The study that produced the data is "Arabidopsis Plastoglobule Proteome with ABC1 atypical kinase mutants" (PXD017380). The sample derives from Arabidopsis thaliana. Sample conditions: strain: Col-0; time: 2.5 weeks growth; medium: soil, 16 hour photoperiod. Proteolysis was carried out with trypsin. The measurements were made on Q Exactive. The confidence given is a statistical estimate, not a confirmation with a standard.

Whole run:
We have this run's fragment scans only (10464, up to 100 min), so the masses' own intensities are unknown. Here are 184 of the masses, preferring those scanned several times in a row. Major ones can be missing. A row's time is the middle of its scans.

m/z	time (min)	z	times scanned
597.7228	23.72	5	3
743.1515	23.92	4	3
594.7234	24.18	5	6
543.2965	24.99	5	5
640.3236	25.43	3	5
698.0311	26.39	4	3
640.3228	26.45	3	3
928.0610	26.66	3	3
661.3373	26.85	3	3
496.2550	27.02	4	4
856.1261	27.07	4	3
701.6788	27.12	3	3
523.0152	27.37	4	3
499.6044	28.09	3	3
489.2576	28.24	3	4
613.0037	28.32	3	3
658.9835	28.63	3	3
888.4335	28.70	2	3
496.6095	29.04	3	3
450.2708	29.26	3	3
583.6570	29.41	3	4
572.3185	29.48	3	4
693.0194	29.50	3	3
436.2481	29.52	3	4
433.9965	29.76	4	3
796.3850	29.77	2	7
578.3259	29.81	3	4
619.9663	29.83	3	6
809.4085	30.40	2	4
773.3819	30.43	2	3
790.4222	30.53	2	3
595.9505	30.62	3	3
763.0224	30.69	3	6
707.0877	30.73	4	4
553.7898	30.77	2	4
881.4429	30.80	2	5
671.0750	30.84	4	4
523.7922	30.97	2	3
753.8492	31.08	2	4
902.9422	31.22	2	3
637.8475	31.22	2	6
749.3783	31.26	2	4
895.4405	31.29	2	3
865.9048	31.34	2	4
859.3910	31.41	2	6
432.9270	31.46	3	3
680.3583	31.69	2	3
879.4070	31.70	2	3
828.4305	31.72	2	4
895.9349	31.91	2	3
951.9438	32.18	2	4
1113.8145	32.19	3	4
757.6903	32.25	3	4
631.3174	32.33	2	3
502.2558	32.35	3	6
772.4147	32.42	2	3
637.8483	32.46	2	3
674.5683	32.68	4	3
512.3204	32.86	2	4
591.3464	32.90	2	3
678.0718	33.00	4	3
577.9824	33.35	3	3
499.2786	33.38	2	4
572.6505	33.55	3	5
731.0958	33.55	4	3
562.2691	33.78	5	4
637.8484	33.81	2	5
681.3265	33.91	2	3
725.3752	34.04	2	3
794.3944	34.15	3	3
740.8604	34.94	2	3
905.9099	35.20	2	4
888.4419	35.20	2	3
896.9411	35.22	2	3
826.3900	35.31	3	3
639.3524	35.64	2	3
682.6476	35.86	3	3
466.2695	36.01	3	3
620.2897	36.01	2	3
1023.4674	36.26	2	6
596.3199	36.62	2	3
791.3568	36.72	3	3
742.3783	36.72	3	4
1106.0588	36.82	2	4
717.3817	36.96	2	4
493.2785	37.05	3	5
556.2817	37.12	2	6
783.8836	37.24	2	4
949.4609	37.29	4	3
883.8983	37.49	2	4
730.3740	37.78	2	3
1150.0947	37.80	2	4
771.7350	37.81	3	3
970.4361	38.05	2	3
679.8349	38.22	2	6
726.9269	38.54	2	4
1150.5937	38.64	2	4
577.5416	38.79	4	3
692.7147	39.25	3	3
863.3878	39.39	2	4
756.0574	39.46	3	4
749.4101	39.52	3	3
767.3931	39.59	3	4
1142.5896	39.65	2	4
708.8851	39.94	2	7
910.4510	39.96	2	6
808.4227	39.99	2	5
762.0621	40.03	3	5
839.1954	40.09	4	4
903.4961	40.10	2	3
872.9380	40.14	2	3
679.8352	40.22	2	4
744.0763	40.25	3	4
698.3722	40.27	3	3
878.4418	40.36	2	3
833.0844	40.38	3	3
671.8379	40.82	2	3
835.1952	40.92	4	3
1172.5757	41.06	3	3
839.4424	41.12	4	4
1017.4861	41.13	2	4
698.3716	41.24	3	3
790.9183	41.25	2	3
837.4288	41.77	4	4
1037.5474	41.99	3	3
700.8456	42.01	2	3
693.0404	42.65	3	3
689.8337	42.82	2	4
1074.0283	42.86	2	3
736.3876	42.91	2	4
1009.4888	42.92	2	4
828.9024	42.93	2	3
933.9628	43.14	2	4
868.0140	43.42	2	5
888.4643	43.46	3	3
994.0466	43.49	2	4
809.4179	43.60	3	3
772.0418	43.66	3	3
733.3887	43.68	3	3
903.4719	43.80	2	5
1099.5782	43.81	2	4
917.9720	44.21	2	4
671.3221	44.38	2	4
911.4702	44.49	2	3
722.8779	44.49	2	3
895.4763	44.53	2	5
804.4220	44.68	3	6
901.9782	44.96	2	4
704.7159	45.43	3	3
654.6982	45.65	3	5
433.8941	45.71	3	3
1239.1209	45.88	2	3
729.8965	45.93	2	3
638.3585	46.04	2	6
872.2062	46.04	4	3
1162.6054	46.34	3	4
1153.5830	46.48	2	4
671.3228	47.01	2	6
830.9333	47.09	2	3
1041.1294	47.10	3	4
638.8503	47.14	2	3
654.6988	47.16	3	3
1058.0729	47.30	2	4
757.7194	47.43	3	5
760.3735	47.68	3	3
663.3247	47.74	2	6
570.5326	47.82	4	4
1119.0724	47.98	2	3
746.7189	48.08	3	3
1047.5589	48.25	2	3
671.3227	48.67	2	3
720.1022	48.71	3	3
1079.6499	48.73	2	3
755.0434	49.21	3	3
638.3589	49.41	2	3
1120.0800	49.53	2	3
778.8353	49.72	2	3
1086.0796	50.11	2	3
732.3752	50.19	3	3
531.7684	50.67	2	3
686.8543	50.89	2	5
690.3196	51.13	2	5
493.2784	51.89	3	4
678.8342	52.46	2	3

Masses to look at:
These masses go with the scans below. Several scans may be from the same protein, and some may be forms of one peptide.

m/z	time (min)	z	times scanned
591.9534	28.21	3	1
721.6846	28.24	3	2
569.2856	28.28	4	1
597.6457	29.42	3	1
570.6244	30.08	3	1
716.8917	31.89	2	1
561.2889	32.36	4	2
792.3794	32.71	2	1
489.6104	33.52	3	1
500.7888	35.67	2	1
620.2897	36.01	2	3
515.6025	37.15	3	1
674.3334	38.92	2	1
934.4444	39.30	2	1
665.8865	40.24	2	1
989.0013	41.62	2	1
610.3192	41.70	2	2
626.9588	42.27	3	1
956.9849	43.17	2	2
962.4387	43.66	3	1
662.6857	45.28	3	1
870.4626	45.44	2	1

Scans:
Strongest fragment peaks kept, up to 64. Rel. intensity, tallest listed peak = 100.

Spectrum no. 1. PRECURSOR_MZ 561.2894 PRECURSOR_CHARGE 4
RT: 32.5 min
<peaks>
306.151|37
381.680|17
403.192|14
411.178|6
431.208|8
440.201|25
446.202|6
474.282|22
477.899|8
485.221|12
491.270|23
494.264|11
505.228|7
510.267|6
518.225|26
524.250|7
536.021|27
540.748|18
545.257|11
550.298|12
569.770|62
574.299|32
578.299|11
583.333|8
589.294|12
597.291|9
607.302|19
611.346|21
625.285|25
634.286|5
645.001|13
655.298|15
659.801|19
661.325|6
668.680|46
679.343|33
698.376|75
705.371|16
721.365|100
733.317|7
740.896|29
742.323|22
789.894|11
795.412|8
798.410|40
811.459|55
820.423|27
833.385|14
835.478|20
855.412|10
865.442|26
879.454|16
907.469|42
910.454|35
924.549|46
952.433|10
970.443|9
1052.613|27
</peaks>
Putative peptide: THAISHDAGYHQLISHWLR, confident
Peak annotations: 381.680 (b7++), 411.178 (SHW internal), 440.201 (b12+++), 474.282 (y3), 477.899 (b13+++), 494.264 (y12+++), 510.267 (b5), 578.299 (y14+++), 607.302 (y15+++), 611.346 (y4), 645.001 (y16+++), 659.801 (b12++), 668.680 (y17+++), 698.376 (y5), 705.371 (y11++), 740.896 (y12++), 789.894 (y13-NH3++), 798.410 (y13++), 811.459 (y6), 833.385 (b8), 910.454 (y15++), 924.549 (y7), 1052.613 (y8)

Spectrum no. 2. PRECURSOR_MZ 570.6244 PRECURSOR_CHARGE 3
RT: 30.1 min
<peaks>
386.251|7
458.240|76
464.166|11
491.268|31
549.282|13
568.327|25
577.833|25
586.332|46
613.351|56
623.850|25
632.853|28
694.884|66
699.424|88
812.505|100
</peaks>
Putative peptide: SSM[Oxidation]YANDIIIKPADR, confident
Peak annotations: 458.240 (y4), 568.327 (y5-H2O), 577.833 (y10++), 586.332 (y5), 613.351 (y11++), 694.884 (y12++), 699.424 (y6), 812.505 (y7)

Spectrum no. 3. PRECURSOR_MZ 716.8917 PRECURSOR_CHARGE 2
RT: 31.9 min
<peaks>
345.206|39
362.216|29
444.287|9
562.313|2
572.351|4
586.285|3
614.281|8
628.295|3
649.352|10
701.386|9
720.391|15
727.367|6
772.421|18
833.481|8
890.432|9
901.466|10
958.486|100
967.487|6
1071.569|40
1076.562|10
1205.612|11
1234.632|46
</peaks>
Putative peptide: VVYLGEAEQVPTK, confident
Peak annotations: 444.287 (y4), 701.386 (y6), 772.421 (y7), 901.466 (y8), 958.486 (y9), 1071.569 (y10), 1234.632 (y11)

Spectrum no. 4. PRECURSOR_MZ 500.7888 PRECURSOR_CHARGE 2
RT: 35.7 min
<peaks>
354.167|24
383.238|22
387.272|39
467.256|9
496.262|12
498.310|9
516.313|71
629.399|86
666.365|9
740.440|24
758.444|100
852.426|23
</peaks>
Putative peptide: ELELEIVR, confident
Peak annotations: 354.167 (b3-H2O), 387.272 (y3), 467.256 (b4-H2O), 498.310 (y4-H2O), 516.313 (y4), 629.399 (y5), 740.440 (y6-H2O), 758.444 (y6)

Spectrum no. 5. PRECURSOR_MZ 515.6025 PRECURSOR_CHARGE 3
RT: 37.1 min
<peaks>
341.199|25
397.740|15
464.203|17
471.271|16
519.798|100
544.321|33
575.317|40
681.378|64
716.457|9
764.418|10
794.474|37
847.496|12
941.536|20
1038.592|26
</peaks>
Putative peptide: ETFEPFLHQLGAR, probable
Peak annotations: 341.199 (y6++), 397.740 (y7++), 471.271 (y8++), 519.798 (y9++), 544.321 (y5), 575.317 (y10-H2O++), 681.378 (y6), 794.474 (y7), 941.536 (y8), 1038.592 (y9)

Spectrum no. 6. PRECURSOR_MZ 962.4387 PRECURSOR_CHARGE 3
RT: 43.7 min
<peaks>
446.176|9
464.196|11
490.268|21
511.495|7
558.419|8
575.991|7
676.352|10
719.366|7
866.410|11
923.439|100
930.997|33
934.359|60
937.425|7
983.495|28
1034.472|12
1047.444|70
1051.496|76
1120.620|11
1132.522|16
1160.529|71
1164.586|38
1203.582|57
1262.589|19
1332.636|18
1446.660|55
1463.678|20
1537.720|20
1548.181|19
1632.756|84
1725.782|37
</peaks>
Putative peptide: HYYPDEELITSDEELQGW[Trp->Kynurenin]WSEVR, likely / HYYPDEELITSDEELQGWW[Trp->Kynurenin]SEVR, unlikely
These differ only in where the modification sits.
Peak annotations for the first candidate: 446.176 (b3-H2O), 464.196 (b3), 490.268 (y4), 676.352 (y5), 866.410 (y6), 923.439 (y7), 934.359 (b7), 1034.472 (y8-NH3), 1047.444 (b8), 1051.496 (y8), 1160.529 (b9), 1164.586 (y9), 1537.720 (y12), 1725.782 (y14)

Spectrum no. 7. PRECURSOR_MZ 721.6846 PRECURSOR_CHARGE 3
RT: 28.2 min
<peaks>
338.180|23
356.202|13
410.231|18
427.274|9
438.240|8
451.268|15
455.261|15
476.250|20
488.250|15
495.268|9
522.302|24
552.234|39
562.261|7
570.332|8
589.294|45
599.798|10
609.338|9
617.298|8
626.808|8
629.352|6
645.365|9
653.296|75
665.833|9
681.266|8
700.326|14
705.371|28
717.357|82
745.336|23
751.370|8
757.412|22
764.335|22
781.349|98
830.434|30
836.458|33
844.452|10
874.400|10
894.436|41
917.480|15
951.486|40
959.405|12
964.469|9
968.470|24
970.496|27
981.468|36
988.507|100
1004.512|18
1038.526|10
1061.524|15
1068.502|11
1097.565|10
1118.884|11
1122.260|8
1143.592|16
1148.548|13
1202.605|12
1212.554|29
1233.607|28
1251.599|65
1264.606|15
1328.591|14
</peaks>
Putative peptide: LSHLASNIDSGSSIQTTEM[Oxidation]R, confident
Peak annotations: 338.180 (b3), 451.268 (b4), 476.250 (b9++), 488.250 (y4-CH4SO), 522.302 (b5), 552.234 (y4), 589.294 (y5-CH4SO), 609.338 (b6), 653.296 (y5), 705.371 (b7-H2O), 717.357 (y6-CH4SO), 764.335 (y6-NH3), 781.349 (y6), 830.434 (y7-CH4SO), 836.458 (b8), 894.436 (y7), 951.486 (b9), 981.468 (y8), 1038.526 (b10), 1061.524 (y10-CH4SO), 1068.502 (y9), 1148.548 (y11-CH4SO), 1212.554 (y11), 1251.599 (b13-H2O)

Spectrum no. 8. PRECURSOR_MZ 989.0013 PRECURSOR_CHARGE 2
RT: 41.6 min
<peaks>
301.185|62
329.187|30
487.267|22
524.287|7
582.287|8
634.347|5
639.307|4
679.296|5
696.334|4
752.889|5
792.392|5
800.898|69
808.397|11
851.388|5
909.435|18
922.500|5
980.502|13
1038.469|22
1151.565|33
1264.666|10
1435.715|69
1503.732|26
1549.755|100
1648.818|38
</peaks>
Putative peptide: QSLVNGGGIIETC[Propionamide]FWPGK, probable
Peak annotations: 301.185 (y3), 329.187 (b3), 487.267 (y4), 524.287 (b5-H2O), 582.287 (b6-NH3), 634.347 (y5), 639.307 (b7-NH3), 696.334 (b8-NH3), 808.397 (y6), 909.435 (y7), 922.500 (b10-NH3), 980.502 (precursor-NH3++), 1038.469 (y8), 1151.565 (y9), 1264.666 (y10), 1435.715 (y13), 1549.755 (y14), 1648.818 (y15)

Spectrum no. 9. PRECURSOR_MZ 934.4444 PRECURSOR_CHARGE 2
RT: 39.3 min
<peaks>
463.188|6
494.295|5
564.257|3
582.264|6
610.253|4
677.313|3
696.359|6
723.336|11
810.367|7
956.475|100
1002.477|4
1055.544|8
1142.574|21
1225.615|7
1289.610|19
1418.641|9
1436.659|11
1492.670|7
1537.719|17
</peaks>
Putative peptide: TQTTFM[Oxidation]SVPYSDFLSK, confident
Peak annotations: 494.295 (y4), 610.253 (PYSDF internal), 696.359 (y6), 723.336 (PYSDFL internal), 956.475 (y8), 1055.544 (y9), 1142.574 (y10), 1225.615 (y11-CH4SO), 1289.610 (y11), 1537.719 (y13)

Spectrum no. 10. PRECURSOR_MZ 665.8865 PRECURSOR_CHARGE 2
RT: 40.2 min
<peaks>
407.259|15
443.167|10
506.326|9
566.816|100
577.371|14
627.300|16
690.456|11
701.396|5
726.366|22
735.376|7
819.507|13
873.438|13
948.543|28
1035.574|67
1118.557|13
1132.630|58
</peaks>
Putative peptide: VVPSEELAVFIK, confident
Peak annotations: 407.259 (y3), 566.816 (y10++), 577.371 (y5), 627.300 (PSEELA internal), 690.456 (y6), 819.507 (y7), 948.543 (y8), 1035.574 (y9), 1132.630 (y10)

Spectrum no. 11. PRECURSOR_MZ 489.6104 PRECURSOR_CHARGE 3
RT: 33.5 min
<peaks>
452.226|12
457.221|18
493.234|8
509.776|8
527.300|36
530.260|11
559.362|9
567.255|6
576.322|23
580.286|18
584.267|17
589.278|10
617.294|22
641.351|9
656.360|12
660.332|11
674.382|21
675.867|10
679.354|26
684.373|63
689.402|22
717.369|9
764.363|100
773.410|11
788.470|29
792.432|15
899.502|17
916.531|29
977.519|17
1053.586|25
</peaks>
Putative peptide: VSNIHQVIGQMIK, confident
Peak annotations: 452.226 (SNIH internal), 527.300 (y9++), 576.322 (y5), 675.867 (y12-NH3++), 679.354 (b6), 684.373 (y12++), 689.402 (y6), 788.470 (y7), 899.502 (y8-NH3), 916.531 (y8), 1053.586 (y9)

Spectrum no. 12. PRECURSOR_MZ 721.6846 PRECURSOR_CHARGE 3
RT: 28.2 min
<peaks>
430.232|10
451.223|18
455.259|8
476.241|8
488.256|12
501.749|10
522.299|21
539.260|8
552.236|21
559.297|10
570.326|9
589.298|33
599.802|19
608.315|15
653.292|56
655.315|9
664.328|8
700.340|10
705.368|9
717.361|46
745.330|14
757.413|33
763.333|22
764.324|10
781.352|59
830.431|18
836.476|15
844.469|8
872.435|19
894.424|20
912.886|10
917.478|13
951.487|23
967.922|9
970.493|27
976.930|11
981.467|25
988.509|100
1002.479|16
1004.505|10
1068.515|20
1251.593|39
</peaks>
The same precursor as scan 7 and at about the same time. Shared peaks include scan 7's b9, b9++, y4, y5, y6, y7, y8 and y9.
Putative peptide: LSHLASNIDSGSSIQTTEM[Oxidation]R, probable
Peak annotations: 430.232 (SIQT internal), 476.241 (b9++), 522.299 (b5), 539.260 (b11-H2O++), 552.236 (y4), 589.298 (y5-CH4SO), 653.292 (y5), 705.368 (b7-H2O), 763.333 (y6-H2O), 764.324 (y6-NH3), 781.352 (y6), 830.431 (y7-CH4SO), 836.476 (b8), 894.424 (y7), 951.487 (b9), 981.467 (y8), 1004.505 (y9-CH4SO), 1068.515 (y9), 1251.593 (b13-H2O)

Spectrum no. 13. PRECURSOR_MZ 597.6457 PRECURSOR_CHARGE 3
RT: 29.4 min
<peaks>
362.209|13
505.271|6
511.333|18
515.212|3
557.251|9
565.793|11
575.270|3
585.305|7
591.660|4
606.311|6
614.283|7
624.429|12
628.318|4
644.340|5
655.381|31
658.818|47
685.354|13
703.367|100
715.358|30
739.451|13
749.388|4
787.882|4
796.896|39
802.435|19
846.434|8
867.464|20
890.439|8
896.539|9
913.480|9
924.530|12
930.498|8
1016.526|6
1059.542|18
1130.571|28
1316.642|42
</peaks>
Compared with scan 3, this peptide measures about 358.15 Da heavier. Moved by the same mass: that scan's y4 to 802.435 (y7 here), y6 to 1059.542 (y9 here), y7 to 1130.571 (y10 here), y9 to 1316.642 (y12 here).
Putative peptide: VVYLGEAEQVPTKDDK, confident
Peak annotations: 362.209 (b3), 505.271 (y4), 565.793 (y10++), 606.311 (y5), 658.818 (y12++), 685.354 (y6-H2O), 703.367 (y6), 715.358 (y13++), 787.882 (y14-H2O++), 796.896 (y14++), 802.435 (y7), 846.434 (y15++), 913.480 (y8-NH3), 930.498 (y8), 1059.542 (y9), 1130.571 (y10), 1316.642 (y12)

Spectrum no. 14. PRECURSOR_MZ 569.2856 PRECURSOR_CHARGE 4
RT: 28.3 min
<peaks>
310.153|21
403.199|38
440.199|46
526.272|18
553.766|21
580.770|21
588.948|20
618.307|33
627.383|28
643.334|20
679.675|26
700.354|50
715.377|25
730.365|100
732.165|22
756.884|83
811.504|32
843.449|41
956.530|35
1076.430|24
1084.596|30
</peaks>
Putative peptide: THAISHDAGYHQLISHW[Dioxidation]LR, unlikely
Peak annotations: 310.153 (b3), 440.199 (b12+++), 588.948 (y14+++), 643.334 (y4), 730.365 (y5), 756.884 (y12++), 843.449 (y6), 956.530 (y7), 1084.596 (y8)

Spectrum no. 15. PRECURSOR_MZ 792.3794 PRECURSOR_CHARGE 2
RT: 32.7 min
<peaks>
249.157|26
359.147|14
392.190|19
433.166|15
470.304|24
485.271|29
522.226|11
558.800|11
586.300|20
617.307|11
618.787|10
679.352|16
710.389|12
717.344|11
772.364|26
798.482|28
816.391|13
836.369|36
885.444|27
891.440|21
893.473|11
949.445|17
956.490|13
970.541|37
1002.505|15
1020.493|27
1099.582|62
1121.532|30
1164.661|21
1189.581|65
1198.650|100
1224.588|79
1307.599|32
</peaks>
Putative peptide: IYDATAIGEPMAM[Oxidation]GK, possible / IYDATAIGEPM[Oxidation]AMGK, possible
These differ only in where the modification sits.
Peak annotations for the first candidate: 249.157 (a2), 586.300 (y6-CH4SO), 772.364 (y8-CH4SO), 836.369 (y8), 949.445 (y9), 956.490 (y10-CH4SO), 1020.493 (y10), 1121.532 (y11), 1307.599 (y13)

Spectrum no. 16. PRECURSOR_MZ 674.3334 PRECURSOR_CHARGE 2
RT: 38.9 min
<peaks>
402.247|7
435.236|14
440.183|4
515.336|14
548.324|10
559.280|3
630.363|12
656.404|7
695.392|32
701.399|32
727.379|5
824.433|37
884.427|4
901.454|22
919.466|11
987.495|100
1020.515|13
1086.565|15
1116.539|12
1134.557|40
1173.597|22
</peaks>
Putative peptide: SSSVYEFLYPR, confident
Peak annotations: 435.236 (y3), 440.183 (YEF internal), 548.324 (y4), 695.392 (y5), 824.433 (y6), 987.495 (y7), 1086.565 (y8), 1173.597 (y9)

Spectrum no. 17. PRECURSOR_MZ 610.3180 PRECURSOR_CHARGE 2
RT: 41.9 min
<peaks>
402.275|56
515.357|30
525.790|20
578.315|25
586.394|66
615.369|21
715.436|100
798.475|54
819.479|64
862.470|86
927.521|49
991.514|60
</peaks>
Putative peptide: DLEM[Oxidation]EALAALK, confident
Peak annotations: 402.275 (y4), 515.357 (y5), 578.315 (precursor-CH4SO++), 586.394 (y6), 715.436 (y7), 798.475 (y8-CH4SO), 862.470 (y8), 927.521 (y9-CH4SO), 991.514 (y9)

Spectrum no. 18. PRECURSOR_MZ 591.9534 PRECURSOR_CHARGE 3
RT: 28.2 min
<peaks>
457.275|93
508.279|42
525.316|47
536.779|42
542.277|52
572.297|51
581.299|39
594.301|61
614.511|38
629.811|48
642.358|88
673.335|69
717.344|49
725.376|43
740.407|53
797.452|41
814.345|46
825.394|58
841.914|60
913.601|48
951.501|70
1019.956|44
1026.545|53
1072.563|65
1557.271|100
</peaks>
Putative peptide: EAIDSADGFQNTHQIK, probable
Peak annotations: 508.279 (y8++), 525.316 (y4), 536.779 (y9++), 594.301 (y10++), 629.811 (y11++), 673.335 (y12++), 740.407 (y6), 1072.563 (y9)

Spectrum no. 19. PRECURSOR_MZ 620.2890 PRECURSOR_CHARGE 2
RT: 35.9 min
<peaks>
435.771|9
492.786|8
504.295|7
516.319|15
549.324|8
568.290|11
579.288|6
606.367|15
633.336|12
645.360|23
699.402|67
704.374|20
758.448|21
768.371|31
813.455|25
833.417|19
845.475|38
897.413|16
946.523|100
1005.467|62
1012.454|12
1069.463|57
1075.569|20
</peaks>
Putative peptide: GLGDEAEM[Oxidation]VFR, confident
Peak annotations: 504.295 (y4-CH4SO), 568.290 (y4), 633.336 (y5-CH4SO), 704.374 (y6-CH4SO), 768.371 (y6), 833.417 (y7-CH4SO), 897.413 (y7), 1005.467 (y9-CH4SO), 1069.463 (y9)
Likely interfering peptide: YETSLELLDR, 2+, precursor 619.82. Ions: 645.360 (y5), 845.475 (y7), 946.523 (y8), 1075.569 (y9)

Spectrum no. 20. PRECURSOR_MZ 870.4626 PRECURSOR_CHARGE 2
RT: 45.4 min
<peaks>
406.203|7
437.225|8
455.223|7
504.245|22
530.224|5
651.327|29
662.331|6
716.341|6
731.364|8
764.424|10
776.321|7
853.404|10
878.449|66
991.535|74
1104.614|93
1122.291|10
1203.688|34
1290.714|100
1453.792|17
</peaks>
Putative peptide: ANTYSVLLNLFGQSGR, confident
Peak annotations: 504.245 (y5), 651.327 (y6), 731.364 (b7-H2O), 878.449 (y8), 991.535 (y9), 1104.614 (y10), 1203.688 (y11), 1290.714 (y12), 1453.792 (y13)

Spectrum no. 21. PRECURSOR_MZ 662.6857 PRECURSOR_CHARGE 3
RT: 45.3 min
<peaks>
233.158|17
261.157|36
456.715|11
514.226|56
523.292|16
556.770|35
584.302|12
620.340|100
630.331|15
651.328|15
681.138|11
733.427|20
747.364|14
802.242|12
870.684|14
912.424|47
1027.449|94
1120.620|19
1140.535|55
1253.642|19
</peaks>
Putative peptide: LFVLDYHDLLLPYVNK, carrying an aluminium ion in place of three protons (+23.958 Da) at an undetermined site, possible
Peak annotations: 261.157 (b2), 456.715 (b7++), 514.226 (b8++), 523.292 (y4), 620.340 (y5), 733.427 (y6), 912.424 (b7), 1027.449 (b8), 1140.535 (b9)

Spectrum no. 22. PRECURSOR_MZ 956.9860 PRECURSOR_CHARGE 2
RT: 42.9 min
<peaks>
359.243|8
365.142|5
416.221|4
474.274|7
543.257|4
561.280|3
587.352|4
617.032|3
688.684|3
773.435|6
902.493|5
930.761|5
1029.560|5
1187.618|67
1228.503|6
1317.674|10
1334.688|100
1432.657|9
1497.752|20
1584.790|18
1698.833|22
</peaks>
Putative peptide: TLNSYFGTQQWIDLAR, confident
Peak annotations: 359.243 (y3), 416.221 (b4), 474.274 (y4), 543.257 (QWID internal), 561.280 (b5-H2O), 587.352 (y5), 773.435 (y6), 1029.560 (y8), 1187.618 (y10), 1317.674 (y11-NH3), 1334.688 (y11), 1497.752 (y12), 1584.790 (y13), 1698.833 (y14)

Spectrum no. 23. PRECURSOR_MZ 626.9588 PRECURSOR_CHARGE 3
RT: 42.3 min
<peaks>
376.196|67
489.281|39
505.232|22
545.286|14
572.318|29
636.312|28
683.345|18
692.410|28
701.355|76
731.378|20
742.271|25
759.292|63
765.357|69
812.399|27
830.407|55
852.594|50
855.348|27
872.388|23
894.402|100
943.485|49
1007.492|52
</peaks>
Putative peptide: WDDVNELLEEM[Oxidation]LSNR, confident
Peak annotations: 376.196 (y3), 489.281 (y4), 572.318 (y5-CH4SO), 636.312 (y5), 742.271 (b6-NH3), 759.292 (b6), 765.357 (y6), 830.407 (y7-CH4SO), 855.348 (b7-NH3), 872.388 (b7), 894.402 (y7), 943.485 (y8-CH4SO), 1007.492 (y8)

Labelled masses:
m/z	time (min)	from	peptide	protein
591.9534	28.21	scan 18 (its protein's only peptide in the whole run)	EAIDSADGFQNTHQIK	ZW10 (rests on one peptide)
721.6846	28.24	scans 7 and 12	LSHLASNIDSGSSIQTTEM[Oxidation]R	ARC5
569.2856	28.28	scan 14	THAISHDAGYHQLISHW[Dioxidation]LR (only a guess)	LOX2, if the peptide is right
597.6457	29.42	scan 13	VVYLGEAEQVPTKDDK	RER6
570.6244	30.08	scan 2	SSM[Oxidation]YANDIIIKPADR	MNS3
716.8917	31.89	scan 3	VVYLGEAEQVPTK	RER6
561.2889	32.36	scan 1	THAISHDAGYHQLISHWLR	LOX2
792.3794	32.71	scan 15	IYDATAIGEPMAM[Oxidation]GK (site uncertain)	RER6
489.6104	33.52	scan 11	VSNIHQVIGQMIK	PTAC2
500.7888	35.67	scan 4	ELELEIVR	RER6
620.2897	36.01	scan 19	GLGDEAEM[Oxidation]VFR	PTAC2
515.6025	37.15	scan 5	ETFEPFLHQLGAR	ARC5
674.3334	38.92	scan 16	SSSVYEFLYPR	TATC
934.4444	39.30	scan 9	TQTTFM[Oxidation]SVPYSDFLSK	FTSH9
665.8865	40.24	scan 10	VVPSEELAVFIK	FTSH9
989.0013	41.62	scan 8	QSLVNGGGIIETC[Propionamide]FWPGK	LOX2
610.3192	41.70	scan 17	DLEM[Oxidation]EALAALK	OEP80
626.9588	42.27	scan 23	WDDVNELLEEM[Oxidation]LSNR	PTAC2
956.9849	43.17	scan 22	TLNSYFGTQQWIDLAR	RER6
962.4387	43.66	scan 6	HYYPDEELITSDEELQGW[Trp->Kynurenin]WSEVR (site uncertain)	LOX2
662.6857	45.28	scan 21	LFVLDYHDLLLPYVNK, carrying an aluminium ion in place of three protons (+23.958 Da) at an undetermined site (only a guess)	LOX2, if the peptide is right
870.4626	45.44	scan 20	ANTYSVLLNLFGQSGR	PTAC2

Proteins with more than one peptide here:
- Scans 1, 6 and 8: 3 peptides of Lipoxygenase 2, chloroplastic (LOX2, P38418). These scans cover residues 539-557, 599-616 and 687-709 of its 896 residues. Scans 14 and 21 may belong here too.
- Scans 3, 4, 13, 15 and 22: 5 peptides of Protein RETICULATA-RELATED 6, chloroplastic (RER6, Q8RWG3). These scans cover residues 133-147, 161-184 and 688-703 of its 745 residues.
- Scans 5, 7 and 12: 2 peptides of Dynamin-like protein ARC5 (ARC5, Q84N64). These scans cover residues 498-510 and 628-647 of its 777 residues.
- Scans 9 and 10: 2 peptides of ATP-dependent zinc metalloprotease FTSH 9, chloroplastic (FTSH9, Q9FIM2). These scans cover residues 169-184 and 781-792 of its 806 residues.
- Scans 11, 19, 20 and 23: 4 peptides of Pentatricopeptide repeat-containing protein At1g74850, chloroplastic (PTAC2, Q9S7Q2). These scans cover residues 261-271, 352-367 and 613-640 of its 862 residues.